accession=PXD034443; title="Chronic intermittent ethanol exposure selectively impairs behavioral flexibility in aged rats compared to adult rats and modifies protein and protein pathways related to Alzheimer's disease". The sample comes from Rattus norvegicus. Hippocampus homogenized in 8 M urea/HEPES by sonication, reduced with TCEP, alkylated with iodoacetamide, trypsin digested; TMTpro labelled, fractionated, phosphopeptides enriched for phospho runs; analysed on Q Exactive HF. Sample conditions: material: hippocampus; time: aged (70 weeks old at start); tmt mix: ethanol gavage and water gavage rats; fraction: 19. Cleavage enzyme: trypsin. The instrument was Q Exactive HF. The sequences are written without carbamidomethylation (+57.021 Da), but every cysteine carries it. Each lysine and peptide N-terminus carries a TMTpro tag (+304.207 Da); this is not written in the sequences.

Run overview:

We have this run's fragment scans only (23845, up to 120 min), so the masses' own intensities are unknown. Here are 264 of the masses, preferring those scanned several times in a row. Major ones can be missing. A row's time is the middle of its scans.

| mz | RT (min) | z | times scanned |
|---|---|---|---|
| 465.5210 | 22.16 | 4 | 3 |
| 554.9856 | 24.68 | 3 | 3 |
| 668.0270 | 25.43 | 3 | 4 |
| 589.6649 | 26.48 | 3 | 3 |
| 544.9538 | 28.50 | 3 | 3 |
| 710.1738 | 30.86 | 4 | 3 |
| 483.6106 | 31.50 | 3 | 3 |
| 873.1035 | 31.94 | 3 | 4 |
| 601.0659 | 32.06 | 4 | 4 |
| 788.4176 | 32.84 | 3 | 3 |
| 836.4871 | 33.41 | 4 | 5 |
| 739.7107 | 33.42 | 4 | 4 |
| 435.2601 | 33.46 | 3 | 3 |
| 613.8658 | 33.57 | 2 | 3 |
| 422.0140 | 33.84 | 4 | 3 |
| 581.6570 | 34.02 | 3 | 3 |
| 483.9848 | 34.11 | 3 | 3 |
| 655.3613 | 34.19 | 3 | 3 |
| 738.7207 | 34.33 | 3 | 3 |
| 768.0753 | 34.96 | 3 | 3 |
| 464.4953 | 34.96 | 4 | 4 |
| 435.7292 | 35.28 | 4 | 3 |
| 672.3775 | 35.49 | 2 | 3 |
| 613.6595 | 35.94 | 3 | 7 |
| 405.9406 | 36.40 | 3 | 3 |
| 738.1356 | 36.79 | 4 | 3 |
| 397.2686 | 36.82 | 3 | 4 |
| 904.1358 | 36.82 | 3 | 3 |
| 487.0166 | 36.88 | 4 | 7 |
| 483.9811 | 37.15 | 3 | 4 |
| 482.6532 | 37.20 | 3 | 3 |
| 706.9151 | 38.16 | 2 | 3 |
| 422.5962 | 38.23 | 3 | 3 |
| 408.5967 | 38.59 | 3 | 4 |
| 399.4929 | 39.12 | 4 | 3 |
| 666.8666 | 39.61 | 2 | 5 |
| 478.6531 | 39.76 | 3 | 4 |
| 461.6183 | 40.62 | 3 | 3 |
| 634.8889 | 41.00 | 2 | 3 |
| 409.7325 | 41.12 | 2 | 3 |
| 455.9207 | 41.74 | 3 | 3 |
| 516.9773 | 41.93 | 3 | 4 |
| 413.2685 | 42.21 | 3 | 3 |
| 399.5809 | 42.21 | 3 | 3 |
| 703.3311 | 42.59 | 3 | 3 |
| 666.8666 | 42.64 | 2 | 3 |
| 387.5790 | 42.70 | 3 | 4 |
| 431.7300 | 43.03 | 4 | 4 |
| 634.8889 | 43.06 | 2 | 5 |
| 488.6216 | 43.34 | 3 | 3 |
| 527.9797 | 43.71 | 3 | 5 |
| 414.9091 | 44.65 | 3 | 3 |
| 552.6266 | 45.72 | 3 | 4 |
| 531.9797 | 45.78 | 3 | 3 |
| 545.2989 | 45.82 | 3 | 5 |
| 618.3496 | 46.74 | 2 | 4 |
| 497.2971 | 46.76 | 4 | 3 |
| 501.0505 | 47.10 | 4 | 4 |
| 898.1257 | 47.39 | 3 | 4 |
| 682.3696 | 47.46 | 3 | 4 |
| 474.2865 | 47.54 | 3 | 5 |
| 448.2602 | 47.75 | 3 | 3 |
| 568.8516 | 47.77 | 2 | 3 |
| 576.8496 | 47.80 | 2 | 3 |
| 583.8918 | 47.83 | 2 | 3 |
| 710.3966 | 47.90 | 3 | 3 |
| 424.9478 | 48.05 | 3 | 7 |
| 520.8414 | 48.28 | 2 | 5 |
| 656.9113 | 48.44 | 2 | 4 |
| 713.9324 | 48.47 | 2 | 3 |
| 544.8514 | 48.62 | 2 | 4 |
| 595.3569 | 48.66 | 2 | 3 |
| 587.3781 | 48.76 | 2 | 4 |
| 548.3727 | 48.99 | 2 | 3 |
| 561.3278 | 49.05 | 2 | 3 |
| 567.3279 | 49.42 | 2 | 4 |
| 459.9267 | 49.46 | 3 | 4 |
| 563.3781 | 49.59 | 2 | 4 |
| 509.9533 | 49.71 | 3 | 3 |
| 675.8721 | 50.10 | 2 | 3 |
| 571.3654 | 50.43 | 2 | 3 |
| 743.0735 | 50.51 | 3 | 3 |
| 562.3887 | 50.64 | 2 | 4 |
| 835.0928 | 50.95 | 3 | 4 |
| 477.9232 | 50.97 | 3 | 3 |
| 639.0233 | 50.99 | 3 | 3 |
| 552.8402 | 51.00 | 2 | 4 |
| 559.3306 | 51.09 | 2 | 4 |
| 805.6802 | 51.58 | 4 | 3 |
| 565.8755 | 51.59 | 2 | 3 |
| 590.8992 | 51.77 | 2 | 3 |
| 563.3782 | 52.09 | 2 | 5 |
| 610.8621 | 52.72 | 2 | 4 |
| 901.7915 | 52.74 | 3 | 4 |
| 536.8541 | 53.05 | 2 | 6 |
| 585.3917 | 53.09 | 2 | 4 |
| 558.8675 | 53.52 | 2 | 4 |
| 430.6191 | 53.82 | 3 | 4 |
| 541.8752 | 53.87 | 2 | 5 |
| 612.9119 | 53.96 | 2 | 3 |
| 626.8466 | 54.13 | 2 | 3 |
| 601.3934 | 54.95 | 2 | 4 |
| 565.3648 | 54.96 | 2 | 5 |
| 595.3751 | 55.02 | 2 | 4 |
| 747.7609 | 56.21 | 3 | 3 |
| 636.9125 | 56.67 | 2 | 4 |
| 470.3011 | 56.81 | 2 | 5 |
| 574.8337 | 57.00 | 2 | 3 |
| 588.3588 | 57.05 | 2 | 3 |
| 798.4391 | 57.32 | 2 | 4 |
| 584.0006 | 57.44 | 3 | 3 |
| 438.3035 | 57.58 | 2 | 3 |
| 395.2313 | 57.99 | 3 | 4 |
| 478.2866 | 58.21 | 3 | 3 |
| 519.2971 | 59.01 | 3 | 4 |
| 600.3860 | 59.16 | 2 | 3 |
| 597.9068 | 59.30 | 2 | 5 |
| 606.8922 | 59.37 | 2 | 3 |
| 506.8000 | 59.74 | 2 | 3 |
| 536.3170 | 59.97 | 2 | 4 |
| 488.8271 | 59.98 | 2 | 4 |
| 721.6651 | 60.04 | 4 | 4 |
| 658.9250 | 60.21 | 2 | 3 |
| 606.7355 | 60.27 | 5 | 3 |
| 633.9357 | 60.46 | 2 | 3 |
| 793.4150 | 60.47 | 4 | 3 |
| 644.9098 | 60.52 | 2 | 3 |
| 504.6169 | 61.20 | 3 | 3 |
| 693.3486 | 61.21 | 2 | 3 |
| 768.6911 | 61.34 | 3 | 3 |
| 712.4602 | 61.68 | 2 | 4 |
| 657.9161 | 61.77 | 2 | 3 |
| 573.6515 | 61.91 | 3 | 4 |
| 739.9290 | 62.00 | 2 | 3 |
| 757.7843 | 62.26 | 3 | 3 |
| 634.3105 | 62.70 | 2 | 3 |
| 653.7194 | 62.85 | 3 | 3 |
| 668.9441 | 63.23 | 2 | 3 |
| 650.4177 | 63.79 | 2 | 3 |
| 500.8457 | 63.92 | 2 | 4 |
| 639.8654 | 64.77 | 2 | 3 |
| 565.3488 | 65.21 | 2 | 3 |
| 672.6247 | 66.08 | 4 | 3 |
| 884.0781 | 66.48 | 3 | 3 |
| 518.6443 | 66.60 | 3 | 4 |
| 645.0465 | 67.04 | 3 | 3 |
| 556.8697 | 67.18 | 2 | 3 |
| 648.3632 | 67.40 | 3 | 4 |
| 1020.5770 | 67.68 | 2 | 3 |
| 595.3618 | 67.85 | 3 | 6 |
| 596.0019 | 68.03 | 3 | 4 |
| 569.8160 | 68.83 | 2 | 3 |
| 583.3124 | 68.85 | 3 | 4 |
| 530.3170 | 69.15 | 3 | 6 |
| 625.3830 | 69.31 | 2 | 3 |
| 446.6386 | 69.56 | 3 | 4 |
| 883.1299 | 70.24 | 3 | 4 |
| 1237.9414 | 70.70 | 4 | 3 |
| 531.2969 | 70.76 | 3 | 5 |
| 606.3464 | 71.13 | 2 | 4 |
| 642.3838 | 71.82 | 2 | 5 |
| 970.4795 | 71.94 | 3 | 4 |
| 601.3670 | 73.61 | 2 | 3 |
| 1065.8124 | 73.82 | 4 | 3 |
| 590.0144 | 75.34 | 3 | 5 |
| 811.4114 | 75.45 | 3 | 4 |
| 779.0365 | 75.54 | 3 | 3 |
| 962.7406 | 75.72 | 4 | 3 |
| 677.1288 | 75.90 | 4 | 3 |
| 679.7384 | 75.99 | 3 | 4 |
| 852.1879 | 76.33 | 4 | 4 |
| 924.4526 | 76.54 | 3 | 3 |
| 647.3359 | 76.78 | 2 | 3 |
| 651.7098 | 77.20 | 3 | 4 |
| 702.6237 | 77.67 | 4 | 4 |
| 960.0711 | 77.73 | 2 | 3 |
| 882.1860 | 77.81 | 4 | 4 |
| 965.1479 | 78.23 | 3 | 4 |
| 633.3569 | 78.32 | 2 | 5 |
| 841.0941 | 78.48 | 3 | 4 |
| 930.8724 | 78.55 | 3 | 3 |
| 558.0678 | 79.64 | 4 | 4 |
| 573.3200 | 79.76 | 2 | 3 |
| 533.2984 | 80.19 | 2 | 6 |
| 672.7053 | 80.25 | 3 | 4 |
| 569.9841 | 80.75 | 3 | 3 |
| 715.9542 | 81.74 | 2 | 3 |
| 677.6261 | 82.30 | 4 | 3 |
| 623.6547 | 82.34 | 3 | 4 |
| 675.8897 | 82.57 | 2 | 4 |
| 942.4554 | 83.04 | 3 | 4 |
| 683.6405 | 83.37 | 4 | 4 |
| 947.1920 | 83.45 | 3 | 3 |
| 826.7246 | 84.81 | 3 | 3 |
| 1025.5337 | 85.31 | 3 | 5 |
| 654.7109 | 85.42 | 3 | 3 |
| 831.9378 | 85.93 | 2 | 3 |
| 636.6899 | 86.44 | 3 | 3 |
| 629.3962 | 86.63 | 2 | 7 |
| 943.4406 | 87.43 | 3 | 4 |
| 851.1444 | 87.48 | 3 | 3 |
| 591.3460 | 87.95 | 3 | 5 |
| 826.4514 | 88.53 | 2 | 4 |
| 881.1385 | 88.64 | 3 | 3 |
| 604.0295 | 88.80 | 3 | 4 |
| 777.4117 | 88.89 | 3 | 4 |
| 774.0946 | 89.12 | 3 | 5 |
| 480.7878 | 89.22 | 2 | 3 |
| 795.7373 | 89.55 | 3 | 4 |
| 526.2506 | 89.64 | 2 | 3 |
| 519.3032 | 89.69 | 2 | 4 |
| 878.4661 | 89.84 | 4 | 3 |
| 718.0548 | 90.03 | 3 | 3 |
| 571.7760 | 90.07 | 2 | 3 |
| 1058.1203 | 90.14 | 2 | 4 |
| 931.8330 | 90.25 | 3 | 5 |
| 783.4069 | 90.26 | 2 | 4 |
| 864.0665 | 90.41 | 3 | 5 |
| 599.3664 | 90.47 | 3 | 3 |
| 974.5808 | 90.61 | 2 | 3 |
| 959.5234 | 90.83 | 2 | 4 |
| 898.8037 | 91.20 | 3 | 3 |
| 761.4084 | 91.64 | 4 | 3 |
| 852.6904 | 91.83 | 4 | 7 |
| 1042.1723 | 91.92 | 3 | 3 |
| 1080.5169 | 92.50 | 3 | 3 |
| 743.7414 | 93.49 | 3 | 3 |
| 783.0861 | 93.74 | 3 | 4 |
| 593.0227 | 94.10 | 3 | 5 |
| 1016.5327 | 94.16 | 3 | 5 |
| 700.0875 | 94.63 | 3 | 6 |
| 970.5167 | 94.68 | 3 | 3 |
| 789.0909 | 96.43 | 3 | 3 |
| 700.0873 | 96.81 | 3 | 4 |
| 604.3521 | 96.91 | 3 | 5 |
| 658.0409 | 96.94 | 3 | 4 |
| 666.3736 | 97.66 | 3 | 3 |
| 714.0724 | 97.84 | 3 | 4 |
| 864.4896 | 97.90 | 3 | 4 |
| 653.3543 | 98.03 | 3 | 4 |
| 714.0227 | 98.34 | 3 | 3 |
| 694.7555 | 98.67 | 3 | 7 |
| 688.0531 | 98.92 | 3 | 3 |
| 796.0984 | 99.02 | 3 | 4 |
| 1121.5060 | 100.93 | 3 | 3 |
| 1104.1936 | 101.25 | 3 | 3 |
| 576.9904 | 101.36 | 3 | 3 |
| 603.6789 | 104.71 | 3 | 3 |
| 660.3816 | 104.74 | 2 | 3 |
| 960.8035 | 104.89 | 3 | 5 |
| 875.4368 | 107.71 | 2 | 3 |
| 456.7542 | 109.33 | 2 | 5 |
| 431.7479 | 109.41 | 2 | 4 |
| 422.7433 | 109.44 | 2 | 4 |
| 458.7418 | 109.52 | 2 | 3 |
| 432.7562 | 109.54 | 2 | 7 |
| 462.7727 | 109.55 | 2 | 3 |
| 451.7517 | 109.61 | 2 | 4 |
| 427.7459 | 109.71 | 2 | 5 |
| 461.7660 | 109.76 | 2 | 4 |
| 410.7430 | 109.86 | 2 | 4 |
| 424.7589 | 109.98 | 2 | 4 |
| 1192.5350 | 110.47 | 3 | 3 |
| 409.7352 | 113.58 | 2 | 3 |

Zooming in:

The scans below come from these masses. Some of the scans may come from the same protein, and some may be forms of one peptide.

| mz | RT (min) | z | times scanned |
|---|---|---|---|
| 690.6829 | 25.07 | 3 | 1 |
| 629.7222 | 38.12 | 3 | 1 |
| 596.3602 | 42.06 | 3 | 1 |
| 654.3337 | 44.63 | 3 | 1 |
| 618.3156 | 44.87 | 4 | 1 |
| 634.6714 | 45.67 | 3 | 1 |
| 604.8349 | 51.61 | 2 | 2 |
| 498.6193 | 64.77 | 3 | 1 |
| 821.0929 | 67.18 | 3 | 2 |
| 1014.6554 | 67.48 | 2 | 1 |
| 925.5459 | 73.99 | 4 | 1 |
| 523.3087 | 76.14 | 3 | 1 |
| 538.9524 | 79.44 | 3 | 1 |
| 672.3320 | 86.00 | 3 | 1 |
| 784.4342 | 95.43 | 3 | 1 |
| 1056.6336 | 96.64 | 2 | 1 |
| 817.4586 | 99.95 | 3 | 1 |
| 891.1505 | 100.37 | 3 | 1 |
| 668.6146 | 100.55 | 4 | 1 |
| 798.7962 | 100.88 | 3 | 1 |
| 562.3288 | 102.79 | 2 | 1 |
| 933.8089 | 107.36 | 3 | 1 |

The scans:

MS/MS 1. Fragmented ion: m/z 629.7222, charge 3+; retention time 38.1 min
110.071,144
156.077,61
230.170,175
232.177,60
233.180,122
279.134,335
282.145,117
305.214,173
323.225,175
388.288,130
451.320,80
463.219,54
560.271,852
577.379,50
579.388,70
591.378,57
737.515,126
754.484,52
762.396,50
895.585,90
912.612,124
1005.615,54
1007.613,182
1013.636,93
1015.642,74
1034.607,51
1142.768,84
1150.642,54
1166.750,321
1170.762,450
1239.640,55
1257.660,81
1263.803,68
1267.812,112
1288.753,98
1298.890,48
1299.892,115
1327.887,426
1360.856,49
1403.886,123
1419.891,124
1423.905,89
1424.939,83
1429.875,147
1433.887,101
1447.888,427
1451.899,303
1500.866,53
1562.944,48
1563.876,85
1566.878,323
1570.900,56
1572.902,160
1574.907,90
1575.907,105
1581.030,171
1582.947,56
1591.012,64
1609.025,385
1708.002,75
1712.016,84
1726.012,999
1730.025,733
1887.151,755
First choice: KGTKPPSPY
Reliability: confident
Lower-ranked matches: none found
From: Extended synaptotagmin-1 (Esyt1, Q9Z1X1)
Interpreted peaks:
ion	m/z
y2	279.134
internal PPS	282.145
intact tag	305.214
y4	463.219
y5	560.271
internal GTK	591.378
b1	737.515
b3	895.585
y8	1150.642
a4	1299.892
b4	1327.887
b5	1424.939
a7	1581.030
b7-H2O	1591.012
b7	1609.025
precursor	1887.151

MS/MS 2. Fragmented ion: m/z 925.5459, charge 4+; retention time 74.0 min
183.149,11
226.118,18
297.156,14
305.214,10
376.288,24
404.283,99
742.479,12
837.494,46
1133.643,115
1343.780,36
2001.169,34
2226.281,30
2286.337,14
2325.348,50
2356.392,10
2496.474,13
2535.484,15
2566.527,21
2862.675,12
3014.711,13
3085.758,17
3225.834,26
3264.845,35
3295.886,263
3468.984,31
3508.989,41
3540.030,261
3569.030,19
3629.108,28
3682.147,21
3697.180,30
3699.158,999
First choice: no peptide assigned

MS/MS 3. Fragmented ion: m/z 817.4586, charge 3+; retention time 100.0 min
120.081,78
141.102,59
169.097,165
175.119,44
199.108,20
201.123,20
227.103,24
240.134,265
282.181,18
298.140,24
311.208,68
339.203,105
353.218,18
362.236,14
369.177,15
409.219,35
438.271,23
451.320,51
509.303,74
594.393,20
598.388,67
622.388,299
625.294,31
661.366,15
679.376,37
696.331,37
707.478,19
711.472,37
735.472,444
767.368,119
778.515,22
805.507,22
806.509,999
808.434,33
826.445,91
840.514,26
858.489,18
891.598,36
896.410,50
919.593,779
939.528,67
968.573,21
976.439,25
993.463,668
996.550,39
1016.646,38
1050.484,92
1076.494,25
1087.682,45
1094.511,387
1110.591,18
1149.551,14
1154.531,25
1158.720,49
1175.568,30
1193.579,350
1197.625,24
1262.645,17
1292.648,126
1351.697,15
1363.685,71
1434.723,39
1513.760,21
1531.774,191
First choice: GFLLALPAAVVTPEAASEAYR
Reliability: confident
Lower-ranked matches: none found
From: Phosphatidylinositol 3-kinase regulatory subunit beta (Pik3r2, Q63788)
Interpreted peaks:
ion	m/z
imm. F	120.081
internal PA-CO	141.102
internal PA	169.097
y1	175.119
internal TP	199.108
internal VT	201.123
internal PE	227.103
internal PAA	240.134
internal ALP	282.181
internal PEA	298.140
internal PAAV	339.203
internal ALPA	353.218
b1	362.236
internal PEAA	369.177
y3	409.219
internal PAAVV	438.271
b2	509.303
a3	594.393
b3	622.388
y5	625.294
y6	696.331
a4	707.478
b4	735.472
y7	767.368
a5	778.515
b5	806.509
a6	891.598
y8	896.410
b6	919.593
y9-NH3	976.439
y9	993.463
b7	1016.646
y10-H2O	1076.494
b8	1087.682
y10	1094.511
b9	1158.720
y11-H2O	1175.568
y11	1193.579
y12	1292.648
y13	1363.685
y14	1434.723
y15-H2O	1513.760
y15	1531.774

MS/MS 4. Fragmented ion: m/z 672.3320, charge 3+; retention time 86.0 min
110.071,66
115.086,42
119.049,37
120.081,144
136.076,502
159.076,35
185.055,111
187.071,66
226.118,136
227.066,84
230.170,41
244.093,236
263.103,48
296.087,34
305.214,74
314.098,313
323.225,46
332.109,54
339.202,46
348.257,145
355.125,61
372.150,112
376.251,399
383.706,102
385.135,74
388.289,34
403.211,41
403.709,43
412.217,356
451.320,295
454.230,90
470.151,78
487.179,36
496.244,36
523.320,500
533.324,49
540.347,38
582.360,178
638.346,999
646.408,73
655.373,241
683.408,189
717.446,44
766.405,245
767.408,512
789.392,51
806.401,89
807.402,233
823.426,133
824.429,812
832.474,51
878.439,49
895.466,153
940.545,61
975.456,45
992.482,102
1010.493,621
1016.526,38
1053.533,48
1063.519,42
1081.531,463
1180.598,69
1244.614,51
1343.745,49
First choice: unknown

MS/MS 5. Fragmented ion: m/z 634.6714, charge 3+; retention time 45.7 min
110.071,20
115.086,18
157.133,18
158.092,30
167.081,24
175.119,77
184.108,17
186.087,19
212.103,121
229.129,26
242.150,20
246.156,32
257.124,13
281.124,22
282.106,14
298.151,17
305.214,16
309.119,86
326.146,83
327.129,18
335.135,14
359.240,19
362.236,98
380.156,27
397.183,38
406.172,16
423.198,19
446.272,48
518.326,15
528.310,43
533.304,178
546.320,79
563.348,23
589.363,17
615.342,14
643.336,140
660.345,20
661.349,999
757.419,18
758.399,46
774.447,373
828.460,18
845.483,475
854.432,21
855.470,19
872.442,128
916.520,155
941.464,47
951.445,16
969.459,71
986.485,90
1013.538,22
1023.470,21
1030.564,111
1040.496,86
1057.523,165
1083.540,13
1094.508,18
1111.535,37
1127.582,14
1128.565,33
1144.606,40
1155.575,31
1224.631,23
First choice: GPSDPNNAALQSSLAR
Reliability: confident
Lower-ranked matches: none found
From: Importin 4 (Predicted), isoform CRA_b (Ipo4, A6KH24)
Interpreted peaks:
ion	m/z
y1-NH3	158.092
y1	175.119
internal PN-CO	184.108
internal NA	186.087
internal PN	212.103
y2-NH3	229.129
internal LQ	242.150
y2	246.156
internal NAA	257.124
intact tag	305.214
internal PNN	326.146
internal DPN	327.129
y3	359.240
b1	362.236
internal PNNA	397.183
y4	446.272
a3	518.326
b3-H2O	528.310
y5	533.304
b3	546.320
b4-H2O	643.336
b4	661.349
y7-NH3	757.419
b5	758.399
y7	774.447
y8-NH3	828.460
y8	845.483
b6-H2O	854.432
b6	872.442
y9	916.520
b7-NH3	969.459
b7	986.485
y10-NH3	1013.538
y10	1030.564
b8-NH3	1040.496
b8	1057.523
b9-NH3	1111.535
y11-NH3	1127.582
b9	1128.565
y11	1144.606

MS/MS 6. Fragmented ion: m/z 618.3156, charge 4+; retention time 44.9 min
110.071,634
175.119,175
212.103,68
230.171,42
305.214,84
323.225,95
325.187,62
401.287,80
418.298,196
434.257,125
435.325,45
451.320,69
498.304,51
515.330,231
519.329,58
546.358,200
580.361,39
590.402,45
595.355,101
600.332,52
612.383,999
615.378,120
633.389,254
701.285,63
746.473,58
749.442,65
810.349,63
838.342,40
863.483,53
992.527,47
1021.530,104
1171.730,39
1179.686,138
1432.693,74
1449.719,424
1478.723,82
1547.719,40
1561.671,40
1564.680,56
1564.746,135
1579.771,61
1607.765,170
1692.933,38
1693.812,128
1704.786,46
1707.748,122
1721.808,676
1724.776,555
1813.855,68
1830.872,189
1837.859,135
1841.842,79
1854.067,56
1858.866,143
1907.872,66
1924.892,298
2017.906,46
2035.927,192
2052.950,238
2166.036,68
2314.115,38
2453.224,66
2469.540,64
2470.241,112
First choice: LQSICDGERDENHPNLIR
Reliability: confident
Lower-ranked matches: none found
From: Glycolipid transfer protein (GLTP, B0BNM9)
Interpreted peaks:
ion	m/z
imm. H	110.071
y1	175.119
internal PN	212.103
intact tag	305.214
internal PNL	325.187
y3	401.287
b1	418.298
y4-NH3	498.304
y4	515.330
b2	546.358
y5-NH3	595.355
y5	612.383
b3-H2O	615.378
b3	633.389
b4	746.473
y6	749.442
y7	863.483
y8	992.527
b6	1021.530
y12-NH3	1432.693
y12	1449.719
b10	1478.723
y13-NH3	1547.719
y13	1564.746
a11	1579.771
b11	1607.765
a12	1693.812
b12-NH3	1704.786
y14-NH3	1707.748
b12	1721.808
y14	1724.776
a13	1830.872
y15	1837.859
b13-NH3	1841.842
b13	1858.866
y16-NH3	1907.872
y16	1924.892
y17-NH3	2035.927
y17	2052.950
b16-NH3	2166.036
precursor	2470.241

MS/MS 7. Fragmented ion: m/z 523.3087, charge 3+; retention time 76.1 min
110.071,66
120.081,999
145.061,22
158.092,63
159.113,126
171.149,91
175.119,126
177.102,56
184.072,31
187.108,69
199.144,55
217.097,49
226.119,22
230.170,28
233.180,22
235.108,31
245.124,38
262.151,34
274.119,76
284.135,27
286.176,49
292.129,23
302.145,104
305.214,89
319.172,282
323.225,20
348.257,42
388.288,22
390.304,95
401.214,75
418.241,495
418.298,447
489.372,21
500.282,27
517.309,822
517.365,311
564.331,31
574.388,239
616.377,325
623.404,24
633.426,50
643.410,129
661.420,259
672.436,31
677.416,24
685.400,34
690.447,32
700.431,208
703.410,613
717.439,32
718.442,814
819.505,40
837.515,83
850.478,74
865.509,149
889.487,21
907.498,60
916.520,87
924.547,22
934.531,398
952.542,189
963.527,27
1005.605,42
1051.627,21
First choice: LVGSGFSVVVGSR
Reliability: confident
Lower-ranked matches: none found
From: Metalloreductase STEAP3 (Steap3, Q5RKL5)
Interpreted peaks:
ion	m/z
imm. F	120.081
internal GS	145.061
y1-NH3	158.092
internal SV-CO	159.113
internal VV-CO	171.149
y1	175.119
internal SV	187.108
internal VV	199.144
internal FS-H2O	217.097
internal FS	235.108
y2-NH3	245.124
y2	262.151
internal SGF-H2O	274.119
internal SVV	286.176
internal SGF	292.129
y3-NH3	302.145
intact tag	305.214
y3	319.172
a1	390.304
y4-NH3	401.214
y4	418.241
b1	418.298
a2	489.372
y5-NH3	500.282
y5	517.309
b2	517.365
b3	574.388
y6	616.377
a4	633.426
b4-H2O	643.410
b4	661.420
y7-H2O	685.400
a5	690.447
b5-H2O	700.431
y7	703.410
b5	718.442
a6	837.515
y8	850.478
b6	865.509
y9-H2O	889.487
y9	907.498
a7	924.547
b7-H2O	934.531
b7	952.542

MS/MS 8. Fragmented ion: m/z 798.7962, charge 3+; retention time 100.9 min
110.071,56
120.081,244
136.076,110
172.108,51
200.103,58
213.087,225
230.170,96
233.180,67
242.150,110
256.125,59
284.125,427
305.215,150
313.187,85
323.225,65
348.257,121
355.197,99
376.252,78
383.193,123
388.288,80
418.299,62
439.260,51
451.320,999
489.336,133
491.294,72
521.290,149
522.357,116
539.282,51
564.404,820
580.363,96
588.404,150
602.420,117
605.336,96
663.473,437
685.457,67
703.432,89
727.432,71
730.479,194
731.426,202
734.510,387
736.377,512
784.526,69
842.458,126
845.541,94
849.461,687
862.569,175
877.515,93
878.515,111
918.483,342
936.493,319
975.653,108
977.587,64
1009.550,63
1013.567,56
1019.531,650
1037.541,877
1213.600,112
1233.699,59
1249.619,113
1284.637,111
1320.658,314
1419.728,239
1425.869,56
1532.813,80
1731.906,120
First choice: WGGMISTPDAVLQAVIK
Reliability: confident
Lower-ranked matches: none found
From: E3 ubiquitin-protein ligase NRDP1 (Rnf41, G3V930)
Interpreted peaks:
ion	m/z
internal QA-CO	172.108
internal QA	200.103
internal PD	213.087
internal LQ	242.150
internal PDA	284.125
intact tag	305.215
internal LQA	313.187
internal PDAV	383.193
y1	451.320
b1	491.294
y2	564.404
b3	605.336
y3	663.473
y4	734.510
b4	736.377
y5-NH3	845.541
b5	849.461
y5	862.569
b6-H2O	918.483
b6	936.493
y6	975.653
a7	1009.550
b7-H2O	1019.531
b7	1037.541
b9	1249.619
b10	1320.658
b11	1419.728
b12	1532.813
b14	1731.906

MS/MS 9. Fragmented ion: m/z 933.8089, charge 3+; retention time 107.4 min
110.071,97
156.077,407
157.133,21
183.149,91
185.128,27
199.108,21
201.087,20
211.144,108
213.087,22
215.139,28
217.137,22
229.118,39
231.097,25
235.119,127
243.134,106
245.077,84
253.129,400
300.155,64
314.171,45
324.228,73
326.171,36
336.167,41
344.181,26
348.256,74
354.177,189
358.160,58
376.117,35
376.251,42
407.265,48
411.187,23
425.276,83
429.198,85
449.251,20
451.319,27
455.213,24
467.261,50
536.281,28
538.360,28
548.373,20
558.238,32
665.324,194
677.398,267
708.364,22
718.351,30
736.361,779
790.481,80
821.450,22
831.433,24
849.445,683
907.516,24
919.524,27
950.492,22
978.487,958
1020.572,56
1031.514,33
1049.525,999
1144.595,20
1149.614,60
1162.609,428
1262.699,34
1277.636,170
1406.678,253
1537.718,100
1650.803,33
First choice: ACEALEALDEMLETELPIITPH
Reliability: confident
Lower-ranked matches: none found
From: Importin 4 (Predicted), isoform CRA_b (Ipo4, A6KH24)
Interpreted peaks:
ion	m/z
imm. H	110.071
y1	156.077
internal AL-CO	157.133
internal LP-CO	183.149
internal AL	185.128
internal TP	199.108
internal EA	201.087
internal LP	211.144
internal ET-H2O	213.087
internal IT	215.139
internal LD	229.118
internal ET	231.097
y2-H2O	235.119
internal LE	243.134
internal DE	245.077
y2	253.129
internal ALD	300.155
internal EAL	314.171
internal LPI	324.228
internal LET-H2O	326.171
y3-H2O	336.167
internal LET	344.181
a1	348.256
y3	354.177
internal LDE	358.160
internal DEM	376.117
b1	376.251
internal PIIT	425.276
internal EALD	429.198
y4-H2O	449.251
y4	467.261
b2	536.281
b3	665.324
y6	677.398
a4	708.364
b4-H2O	718.351
b4	736.361
y7	790.481
a5	821.450
b5-H2O	831.433
b5	849.445
y8	919.524
a6	950.492
b6	978.487
y9	1020.572
b7-H2O	1031.514
b7	1049.525
b8-H2O	1144.595
y10	1149.614
b8	1162.609
y11	1262.699
b9	1277.636
b10	1406.678
b11	1537.718
b12	1650.803

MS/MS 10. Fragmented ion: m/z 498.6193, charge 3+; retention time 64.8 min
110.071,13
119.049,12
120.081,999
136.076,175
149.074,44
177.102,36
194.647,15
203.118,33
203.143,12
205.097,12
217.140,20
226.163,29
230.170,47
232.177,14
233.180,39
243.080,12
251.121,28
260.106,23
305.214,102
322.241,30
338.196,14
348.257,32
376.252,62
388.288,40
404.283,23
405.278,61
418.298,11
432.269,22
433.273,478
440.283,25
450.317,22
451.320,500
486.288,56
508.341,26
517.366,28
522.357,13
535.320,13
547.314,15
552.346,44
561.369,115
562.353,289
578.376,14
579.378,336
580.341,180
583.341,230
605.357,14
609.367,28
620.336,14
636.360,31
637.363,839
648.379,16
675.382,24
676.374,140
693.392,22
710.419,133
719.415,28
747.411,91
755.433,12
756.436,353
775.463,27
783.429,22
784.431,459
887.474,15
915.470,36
First choice: QFGFMQK
Reliability: confident
Lower-ranked matches: none found
From: Inositol 1,4,5-trisphosphate-gated calcium channel ITPR1 (Itpr1, P29994)
Interpreted peaks:
ion	m/z
imm. F	120.081
internal FG-CO	177.102
internal FG	205.097
y1++	226.163
internal MQ	260.106
intact tag	305.214
a1	405.278
b1	433.273
y1	451.320
a2	552.346
y2-H2O	561.369
y2-NH3	562.353
y2	579.378
b2	580.341
a3	609.367
b3-NH3	620.336
b3	637.363
y3-NH3	693.392
y3	710.419
a4	756.436
b4	784.431
a5	887.474
b5	915.470

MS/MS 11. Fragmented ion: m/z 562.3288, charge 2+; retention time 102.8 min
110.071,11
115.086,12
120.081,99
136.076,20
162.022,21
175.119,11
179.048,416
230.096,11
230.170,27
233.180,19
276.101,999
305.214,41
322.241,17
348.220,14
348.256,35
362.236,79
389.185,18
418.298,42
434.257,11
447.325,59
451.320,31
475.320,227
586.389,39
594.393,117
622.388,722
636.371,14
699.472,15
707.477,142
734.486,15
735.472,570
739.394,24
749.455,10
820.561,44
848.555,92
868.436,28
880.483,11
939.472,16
First choice: GLFLLPC
Reliability: possible
Lower-ranked matches: GIFILPC [possible]
Leucine and isoleucine cannot be told apart here.
From: Metalloreductase STEAP3 (Steap3, Q5RKL5)
Interpreted peaks under the best match:
ion	m/z
imm. F	120.081
y1	179.048
y2	276.101
intact tag	305.214
b1	362.236
y3	389.185
a2	447.325
b2	475.320
a3	594.393
b3	622.388
a4	707.477
b4	735.472
a5	820.561
b5	848.555

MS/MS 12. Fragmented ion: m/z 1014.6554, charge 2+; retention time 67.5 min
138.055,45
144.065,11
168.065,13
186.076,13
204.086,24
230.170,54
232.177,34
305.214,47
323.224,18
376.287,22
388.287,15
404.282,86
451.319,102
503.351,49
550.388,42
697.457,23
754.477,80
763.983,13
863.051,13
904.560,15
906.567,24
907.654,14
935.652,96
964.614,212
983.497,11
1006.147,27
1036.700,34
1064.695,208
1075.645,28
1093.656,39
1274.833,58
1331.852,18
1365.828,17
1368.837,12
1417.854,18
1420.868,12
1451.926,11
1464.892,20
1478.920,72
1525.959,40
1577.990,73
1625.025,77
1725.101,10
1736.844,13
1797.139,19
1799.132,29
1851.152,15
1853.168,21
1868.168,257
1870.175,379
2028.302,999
First choice: VVKEPLGFVK
Reliability: confident
Lower-ranked matches: none found
From: Synaptophysin (Syp, P07825)
Interpreted peaks:
ion	m/z
intact tag	305.214
a1	376.287
b1	404.282
y1	451.319
b2	503.351
y2	550.388
y3	697.457
y4	754.477
a3	907.654
b3	935.652
y6	964.614
precursor-NH3++	1006.147
a4	1036.700
b4	1064.695
y7-H2O	1075.645
y7	1093.656
b6	1274.833
b7	1331.852
b8	1478.920
y8	1525.959
b9	1577.990
y9	1625.025
precursor	2028.302

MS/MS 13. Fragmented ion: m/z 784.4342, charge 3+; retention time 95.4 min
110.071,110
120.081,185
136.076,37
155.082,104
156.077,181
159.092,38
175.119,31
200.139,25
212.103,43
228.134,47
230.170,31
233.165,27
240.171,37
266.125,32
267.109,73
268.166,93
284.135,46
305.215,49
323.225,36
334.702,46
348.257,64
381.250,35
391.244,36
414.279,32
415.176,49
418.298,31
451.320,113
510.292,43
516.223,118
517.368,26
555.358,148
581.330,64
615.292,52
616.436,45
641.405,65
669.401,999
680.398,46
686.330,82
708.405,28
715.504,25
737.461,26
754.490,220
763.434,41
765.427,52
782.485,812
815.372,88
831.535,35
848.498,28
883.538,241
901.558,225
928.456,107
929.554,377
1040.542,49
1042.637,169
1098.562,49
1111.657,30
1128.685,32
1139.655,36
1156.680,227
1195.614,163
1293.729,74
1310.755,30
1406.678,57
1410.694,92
First choice: HINLFLNPGILEAVTMQH
Reliability: confident
Lower-ranked matches: none found
From: Inositol 1,4,5-trisphosphate-gated calcium channel ITPR1 (Itpr1, P29994)
Interpreted peaks:
ion	m/z
imm. H	110.071
imm. F	120.081
internal PG	155.082
y1	156.077
internal IN-CO	200.139
internal NP	212.103
internal IN	228.134
y2-H2O	266.125
y2-NH3	267.109
internal PGI	268.166
y2	284.135
intact tag	305.215
internal PGIL	381.250
a1	414.279
y3	415.176
internal PGILE	510.292
y4	516.223
b2	555.358
internal PGILEA	581.330
y5	615.292
a3	641.405
b3	669.401
y6	686.330
a4	754.490
b4	782.485
y7	815.372
a5	901.558
y8	928.456
b5	929.554
b6	1042.637
y10	1098.562
a7	1128.685
b7-NH3	1139.655
b7	1156.680
y11	1195.614
b9-NH3	1293.729
b9	1310.755

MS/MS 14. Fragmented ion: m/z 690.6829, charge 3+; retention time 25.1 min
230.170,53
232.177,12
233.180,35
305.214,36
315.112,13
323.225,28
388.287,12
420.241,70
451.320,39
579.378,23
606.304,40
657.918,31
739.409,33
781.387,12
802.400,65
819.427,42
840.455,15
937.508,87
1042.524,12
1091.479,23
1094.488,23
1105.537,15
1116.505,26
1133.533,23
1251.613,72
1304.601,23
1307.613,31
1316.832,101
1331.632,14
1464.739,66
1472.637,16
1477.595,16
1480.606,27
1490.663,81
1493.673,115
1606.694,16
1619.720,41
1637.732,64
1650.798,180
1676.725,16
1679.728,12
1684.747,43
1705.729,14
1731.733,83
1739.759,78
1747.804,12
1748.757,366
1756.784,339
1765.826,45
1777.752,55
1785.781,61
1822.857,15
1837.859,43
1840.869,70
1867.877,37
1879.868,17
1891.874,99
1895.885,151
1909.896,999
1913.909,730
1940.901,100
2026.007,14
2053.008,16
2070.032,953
First choice: DGEGRPGCPTCQK
Reliability: probable
Lower-ranked matches: none found
From: WD repeat-containing protein 81 (Wdr81, D4A929)
Interpreted peaks:
ion	m/z
intact tag	305.214
b1	420.241
y1	451.320
y2	579.378
b3	606.304
y3	739.409
b5-NH3	802.400
b5	819.427
y4	840.455
y5	937.508
a8	1105.537
b8-NH3	1116.505
b8	1133.533
y8	1251.613
b10	1331.632
y10	1464.739
b12	1619.720
y12	1650.798
precursor	2070.032

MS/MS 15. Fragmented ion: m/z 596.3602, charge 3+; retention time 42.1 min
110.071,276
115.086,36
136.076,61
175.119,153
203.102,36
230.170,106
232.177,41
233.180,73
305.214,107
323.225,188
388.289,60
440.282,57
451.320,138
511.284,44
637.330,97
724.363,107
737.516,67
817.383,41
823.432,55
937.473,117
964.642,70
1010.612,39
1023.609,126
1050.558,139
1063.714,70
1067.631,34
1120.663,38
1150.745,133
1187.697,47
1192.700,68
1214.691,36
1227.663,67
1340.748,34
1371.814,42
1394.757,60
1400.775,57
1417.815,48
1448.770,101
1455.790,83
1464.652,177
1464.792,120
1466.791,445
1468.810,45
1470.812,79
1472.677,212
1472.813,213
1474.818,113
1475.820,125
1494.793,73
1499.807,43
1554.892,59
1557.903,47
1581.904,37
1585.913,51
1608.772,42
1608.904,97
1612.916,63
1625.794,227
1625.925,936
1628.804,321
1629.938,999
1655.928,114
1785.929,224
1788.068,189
First choice: KINVSPTTYR
Reliability: probable
Lower-ranked matches: none found
From: Guanylate cyclase soluble subunit alpha-1 (Gucy1a1, P19686)
Interpreted peaks:
ion	m/z
imm. Y	136.076
y1	175.119
intact tag	305.214
y5	637.330
y6	724.363
b1	737.516
y7	823.432
y8	937.473
b3	964.642
y9	1050.558
b4	1063.714
b5	1150.745

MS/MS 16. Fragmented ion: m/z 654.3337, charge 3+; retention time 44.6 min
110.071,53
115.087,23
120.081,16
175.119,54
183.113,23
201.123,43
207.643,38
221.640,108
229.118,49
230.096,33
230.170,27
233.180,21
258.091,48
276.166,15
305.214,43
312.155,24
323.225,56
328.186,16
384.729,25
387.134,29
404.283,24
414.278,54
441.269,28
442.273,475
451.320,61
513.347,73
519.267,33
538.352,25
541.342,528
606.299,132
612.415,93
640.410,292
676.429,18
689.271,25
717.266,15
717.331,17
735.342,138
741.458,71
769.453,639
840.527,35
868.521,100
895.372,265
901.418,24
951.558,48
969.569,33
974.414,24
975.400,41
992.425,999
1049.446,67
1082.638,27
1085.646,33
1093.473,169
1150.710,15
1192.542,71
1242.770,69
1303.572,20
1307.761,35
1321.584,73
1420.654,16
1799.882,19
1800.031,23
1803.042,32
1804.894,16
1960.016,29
First choice: HVVEVTPCESGWTR
Reliability: confident
Lower-ranked matches: none found
From: WD repeat-containing protein 81 (Wdr81, D4A929)
Interpreted peaks:
ion	m/z
imm. H	110.071
y1	175.119
internal VT-H2O	183.113
internal VT	201.123
b1++	221.640
internal VE	229.118
internal PC-CO	230.096
internal PC	258.091
y2	276.166
intact tag	305.214
internal VVE	328.186
internal PCE	387.134
a1	414.278
b1	442.273
a2	513.347
y4	519.267
b2	541.342
y5	606.299
a3	612.415
b3	640.410
internal PCESGW	717.266
y6-H2O	717.331
y6	735.342
a4	741.458
b4	769.453
a5	840.527
b5	868.521
y7	895.372
b6-H2O	951.558
b6	969.569
y8-H2O	974.414
y8-NH3	975.400
y8	992.425
y9	1093.473
y10	1192.542
y11-H2O	1303.572
y11	1321.584
y12	1420.654

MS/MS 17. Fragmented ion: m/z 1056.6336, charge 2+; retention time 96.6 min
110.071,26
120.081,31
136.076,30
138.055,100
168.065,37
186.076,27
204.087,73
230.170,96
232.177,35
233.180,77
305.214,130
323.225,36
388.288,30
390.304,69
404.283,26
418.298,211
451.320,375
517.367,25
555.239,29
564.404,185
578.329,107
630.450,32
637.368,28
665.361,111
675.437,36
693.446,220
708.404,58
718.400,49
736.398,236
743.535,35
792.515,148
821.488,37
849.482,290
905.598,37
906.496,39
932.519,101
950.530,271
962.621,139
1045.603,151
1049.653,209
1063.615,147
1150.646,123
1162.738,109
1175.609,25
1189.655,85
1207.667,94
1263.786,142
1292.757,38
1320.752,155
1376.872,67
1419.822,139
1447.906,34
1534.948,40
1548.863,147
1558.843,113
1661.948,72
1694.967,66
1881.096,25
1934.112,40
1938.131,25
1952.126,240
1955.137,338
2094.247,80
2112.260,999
First choice: LCSALTLSGLVEIK
Reliability: confident
Lower-ranked matches: none found
From: Anamorsin (Ciapin1, Q5XID1)
Interpreted peaks:
ion	m/z
intact tag	305.214
a1	390.304
b1	418.298
y1	451.320
y2	564.404
b2	578.329
a3	637.368
b3	665.361
y3-H2O	675.437
y3	693.446
a4	708.404
b4	736.398
y4	792.515
a5	821.488
b5	849.482
y5	905.598
b6-H2O	932.519
b6	950.530
y6	962.621
b7-H2O	1045.603
y7	1049.653
b7	1063.615
b8	1150.646
y8	1162.738
b9-H2O	1189.655
b9	1207.667
y9	1263.786
a10	1292.757
b10	1320.752
y10	1376.872
b11	1419.822
y11	1447.906
y12	1534.948
b12	1548.863
b13	1661.948
y13	1694.967
precursor	2112.260

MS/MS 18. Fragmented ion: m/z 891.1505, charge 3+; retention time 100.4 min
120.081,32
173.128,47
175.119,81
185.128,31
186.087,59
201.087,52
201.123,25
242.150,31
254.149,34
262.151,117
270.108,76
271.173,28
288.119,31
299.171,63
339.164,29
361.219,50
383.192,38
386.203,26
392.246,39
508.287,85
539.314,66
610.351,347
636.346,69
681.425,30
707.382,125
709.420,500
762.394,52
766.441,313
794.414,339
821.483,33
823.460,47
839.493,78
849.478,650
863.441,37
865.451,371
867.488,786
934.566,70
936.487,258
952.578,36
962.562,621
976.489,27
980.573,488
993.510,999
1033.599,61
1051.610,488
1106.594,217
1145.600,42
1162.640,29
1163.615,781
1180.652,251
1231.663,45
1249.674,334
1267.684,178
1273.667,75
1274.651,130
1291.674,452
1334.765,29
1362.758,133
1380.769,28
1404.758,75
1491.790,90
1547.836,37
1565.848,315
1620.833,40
First choice: SFAVGTLAESIQGLGAASAQFVSR
Reliability: confident
Lower-ranked matches: none found
From: Importin 4 (Predicted), isoform CRA_b (Ipo4, A6KH24)
Interpreted peaks:
ion	m/z
imm. F	120.081
internal SI-CO	173.128
y1	175.119
internal LA	185.128
internal QG	186.087
internal AE	201.087
internal SI	201.123
internal IQ	242.150
y2	262.151
internal AES-H2O	270.108
internal AES	288.119
internal IQG	299.171
y3	361.219
internal SIQG	386.203
b1	392.246
y4	508.287
b2	539.314
b3	610.351
y5	636.346
a4	681.425
y6	707.382
b4	709.420
b5	766.441
y7	794.414
a6	839.493
b6-H2O	849.478
y8	865.451
b6	867.488
y9	936.487
a7	952.578
b7-H2O	962.562
y10-NH3	976.489
b7	980.573
y10	993.510
b8-H2O	1033.599
b8	1051.610
y11	1106.594
y12-H2O	1145.600
b9-H2O	1162.640
y12	1163.615
b9	1180.652
b10-H2O	1249.674
b10	1267.684
y13-H2O	1273.667
y13-NH3	1274.651
y13	1291.674
b11-H2O	1362.758
b11	1380.769
y14	1404.758
y15	1491.790
b13-H2O	1547.836
b13	1565.848
y16	1620.833

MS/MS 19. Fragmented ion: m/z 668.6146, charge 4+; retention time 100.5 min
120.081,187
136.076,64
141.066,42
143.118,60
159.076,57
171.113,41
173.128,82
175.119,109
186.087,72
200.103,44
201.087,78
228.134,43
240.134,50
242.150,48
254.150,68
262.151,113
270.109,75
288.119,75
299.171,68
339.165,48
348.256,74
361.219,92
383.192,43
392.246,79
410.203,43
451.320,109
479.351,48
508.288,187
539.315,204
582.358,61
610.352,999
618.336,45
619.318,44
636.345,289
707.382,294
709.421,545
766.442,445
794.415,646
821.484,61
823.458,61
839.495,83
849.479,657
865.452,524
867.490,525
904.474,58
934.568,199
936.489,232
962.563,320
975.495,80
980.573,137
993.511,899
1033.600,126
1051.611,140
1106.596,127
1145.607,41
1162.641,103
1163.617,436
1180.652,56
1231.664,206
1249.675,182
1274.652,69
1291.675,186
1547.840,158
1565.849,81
Same neutral mass as scan 18, at another charge and at about the same time. Shared peaks include scan 18's y6, y7, y8, y9, y10, y11, y12 and y13.
First choice: SFAVGTLAESIQGLGAASAQFVSR
Reliability: confident
Lower-ranked matches: none found
From: Importin 4 (Predicted), isoform CRA_b (Ipo4, A6KH24)
Interpreted peaks:
ion	m/z
imm. F	120.081
internal GT-H2O	141.066
internal AV-CO	143.118
internal GT	159.076
internal AV	171.113
y1	175.119
internal QG	186.087
internal AQ	200.103
internal AE	201.087
internal AVG	228.134
internal IQ	242.150
y2	262.151
internal AES-H2O	270.109
internal AES	288.119
internal IQG	299.171
y3	361.219
b1	392.246
y4	508.288
b2	539.315
a3	582.358
b3	610.352
y5-H2O	618.336
y5-NH3	619.318
y5	636.345
y6	707.382
b4	709.421
b5	766.442
y7	794.415
a6	839.495
b6-H2O	849.479
y8	865.452
b6	867.490
y9	936.489
b7-H2O	962.563
y10-H2O	975.495
b7	980.573
y10	993.511
b8-H2O	1033.600
b8	1051.611
y11	1106.596
y12-H2O	1145.607
b9-H2O	1162.641
y12	1163.617
b9	1180.652
b10-H2O	1249.675
y13-NH3	1274.652
y13	1291.675
b13-H2O	1547.840
b13	1565.849

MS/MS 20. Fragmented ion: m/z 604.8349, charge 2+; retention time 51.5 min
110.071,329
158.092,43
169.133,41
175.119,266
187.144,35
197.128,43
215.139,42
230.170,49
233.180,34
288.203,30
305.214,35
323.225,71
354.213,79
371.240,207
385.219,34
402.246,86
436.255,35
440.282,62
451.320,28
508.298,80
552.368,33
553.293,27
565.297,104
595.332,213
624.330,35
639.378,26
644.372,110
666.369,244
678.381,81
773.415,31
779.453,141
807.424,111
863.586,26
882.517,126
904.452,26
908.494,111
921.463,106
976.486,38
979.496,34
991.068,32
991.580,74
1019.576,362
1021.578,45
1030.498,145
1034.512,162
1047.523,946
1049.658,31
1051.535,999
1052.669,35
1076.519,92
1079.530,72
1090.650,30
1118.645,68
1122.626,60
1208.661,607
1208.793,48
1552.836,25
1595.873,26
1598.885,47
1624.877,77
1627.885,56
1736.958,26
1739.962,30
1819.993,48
First choice: MELENIR
Reliability: probable
Lower-ranked matches: none found
From: Cytohesin-2 (Cyth2, P63035)
Interpreted peaks:
ion	m/z
y1-NH3	158.092
y1	175.119
y2	288.203
intact tag	305.214
y3-NH3	385.219
y3	402.246
b1	436.255
b2	565.297
y5	644.372
b3	678.381
y6	773.415
b4	807.424
b5	921.463
precursor	1208.661

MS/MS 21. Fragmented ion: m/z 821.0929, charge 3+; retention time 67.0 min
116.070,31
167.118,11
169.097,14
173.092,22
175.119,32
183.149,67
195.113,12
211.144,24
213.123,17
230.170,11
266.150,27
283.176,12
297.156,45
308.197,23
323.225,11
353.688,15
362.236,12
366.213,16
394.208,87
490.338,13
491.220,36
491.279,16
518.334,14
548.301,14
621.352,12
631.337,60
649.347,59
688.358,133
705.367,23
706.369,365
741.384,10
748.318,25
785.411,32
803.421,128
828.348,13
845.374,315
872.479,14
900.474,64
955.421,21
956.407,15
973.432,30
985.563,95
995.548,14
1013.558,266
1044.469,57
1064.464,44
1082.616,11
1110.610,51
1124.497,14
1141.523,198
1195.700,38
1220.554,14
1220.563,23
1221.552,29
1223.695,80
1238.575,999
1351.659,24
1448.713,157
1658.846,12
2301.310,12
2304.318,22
First choice: GEGTGPPLPLPPAQPGAESGGDR
Reliability: confident
Lower-ranked matches: none found
From: ATPase family AAA domain-containing protein 3A (Atad3a, Q3KRE0)
Interpreted peaks:
ion	m/z
internal PP-CO	167.118
internal PA	169.097
y1	175.119
internal PL-CO	183.149
internal PP	195.113
internal PL	211.144
internal PPA	266.150
internal PAQ	297.156
internal PPL	308.197
b1	362.236
internal PPAQ	394.208
y5	491.220
b2	491.279
internal PPLPL	518.334
b3	548.301
a4	621.352
b4-H2O	631.337
b4	649.347
b5-H2O	688.358
b5	706.369
y8	748.318
b6-H2O	785.411
b6	803.421
y9-NH3	828.348
y9	845.374
a7	872.479
b7	900.474
y10-H2O	955.421
y10-NH3	956.407
y10	973.432
a8	985.563
b8-H2O	995.548
b8	1013.558
y11	1044.469
a9	1082.616
b9	1110.610
y12-NH3	1124.497
y12	1141.523
a10	1195.700
y13-H2O	1220.563
y13-NH3	1221.552
b10	1223.695
y13	1238.575
y14	1351.659
y15	1448.713
y17	1658.846

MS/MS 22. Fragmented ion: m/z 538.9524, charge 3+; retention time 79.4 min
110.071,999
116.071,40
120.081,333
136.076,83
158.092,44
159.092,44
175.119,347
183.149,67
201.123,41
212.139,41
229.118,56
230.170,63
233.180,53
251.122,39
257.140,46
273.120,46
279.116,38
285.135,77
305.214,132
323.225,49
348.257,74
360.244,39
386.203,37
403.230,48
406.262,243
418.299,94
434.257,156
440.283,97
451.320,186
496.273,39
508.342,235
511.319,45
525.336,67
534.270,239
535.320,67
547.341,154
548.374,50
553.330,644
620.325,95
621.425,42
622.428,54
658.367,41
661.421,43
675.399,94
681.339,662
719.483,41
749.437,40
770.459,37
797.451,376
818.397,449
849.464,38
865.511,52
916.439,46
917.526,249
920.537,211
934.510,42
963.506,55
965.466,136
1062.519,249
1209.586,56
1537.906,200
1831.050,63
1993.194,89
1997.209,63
First choice: TFPFHFMLDR
Reliability: confident
Lower-ranked matches: none found
From: Guanylate cyclase soluble subunit alpha-1 (Gucy1a1, P19686)
Interpreted peaks:
ion	m/z
imm. H	110.071
imm. F	120.081
y1-NH3	158.092
y1	175.119
internal LD-CO	201.123
internal LD	229.118
internal FM-CO	251.122
internal FH-CO	257.140
y2-NH3	273.120
internal FM	279.116
internal FH	285.135
intact tag	305.214
y3-NH3	386.203
y3	403.230
b1	406.262
a2	525.336
y4	534.270
b2-H2O	535.320
b2	553.330
y5	681.339
b4	797.451
y6	818.397
b5	934.510
y7	965.466
y8	1062.519
y9	1209.586

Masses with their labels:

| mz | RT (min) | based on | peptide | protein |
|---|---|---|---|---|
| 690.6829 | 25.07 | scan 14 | DGEGRPGCPTCQK | Wdr81 |
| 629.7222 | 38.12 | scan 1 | KGTKPPSPY | Esyt1 |
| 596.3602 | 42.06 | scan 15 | KINVSPTTYR | Gucy1a1 |
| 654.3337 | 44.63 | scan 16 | HVVEVTPCESGWTR | Wdr81 |
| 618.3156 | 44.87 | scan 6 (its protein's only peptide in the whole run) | LQSICDGERDENHPNLIR | GLTP (rests on one peptide) |
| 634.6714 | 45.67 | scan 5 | GPSDPNNAALQSSLAR | Ipo4 |
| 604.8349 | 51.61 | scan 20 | MELENIR | Cyth2 |
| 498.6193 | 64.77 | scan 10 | QFGFMQK | Itpr1 |
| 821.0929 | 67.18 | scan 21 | GEGTGPPLPLPPAQPGAESGGDR | Atad3a |
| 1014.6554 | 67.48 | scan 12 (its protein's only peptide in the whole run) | VVKEPLGFVK | Syp (rests on one peptide) |
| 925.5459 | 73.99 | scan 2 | no label | - |
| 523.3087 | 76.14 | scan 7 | LVGSGFSVVVGSR | Steap3 |
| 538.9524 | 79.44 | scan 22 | TFPFHFMLDR | Gucy1a1 |
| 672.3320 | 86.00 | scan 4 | no label | - |
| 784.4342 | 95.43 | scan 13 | HINLFLNPGILEAVTMQH | Itpr1 |
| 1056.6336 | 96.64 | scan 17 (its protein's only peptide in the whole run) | LCSALTLSGLVEIK | Ciapin1 (rests on one peptide) |
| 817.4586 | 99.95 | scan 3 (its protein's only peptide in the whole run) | GFLLALPAAVVTPEAASEAYR | Pik3r2 (rests on one peptide) |
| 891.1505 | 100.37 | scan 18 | SFAVGTLAESIQGLGAASAQFVSR | Ipo4 |
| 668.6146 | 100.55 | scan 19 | SFAVGTLAESIQGLGAASAQFVSR | Ipo4 |
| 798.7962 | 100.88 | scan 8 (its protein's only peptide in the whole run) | WGGMISTPDAVLQAVIK | Rnf41 (rests on one peptide) |
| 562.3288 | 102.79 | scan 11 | GLFLLPC (I or L uncertain) | Steap3 |
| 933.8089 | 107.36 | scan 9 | ACEALEALDEMLETELPIITPH | Ipo4 |

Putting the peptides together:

- Scans 5, 9, 18 and 19: 3 peptides of Importin 4 (Predicted), isoform CRA_b (Ipo4, A6KH24). These scans cover residues 221-242, 736-751 and 876-899 of its 1081 residues.
- Scans 7 and 11: 2 peptides of Metalloreductase STEAP3 (Steap3, Q5RKL5). These scans cover residues 47-59 and 447-453 of its 488 residues.
- Scans 10 and 13: 2 peptides of Inositol 1,4,5-trisphosphate-gated calcium channel ITPR1 (Itpr1, P29994). These scans cover residues 577-583 and 1258-1275 of its 2750 residues.
- Scans 14 and 16: 2 peptides of WD repeat-containing protein 81 (Wdr81, D4A929). These scans cover residues 327-339 and 629-642 of its 1933 residues.
- Scans 15 and 22: 2 peptides of Guanylate cyclase soluble subunit alpha-1 (Gucy1a1, P19686). These scans cover residues 284-293 and 614-623 of its 690 residues.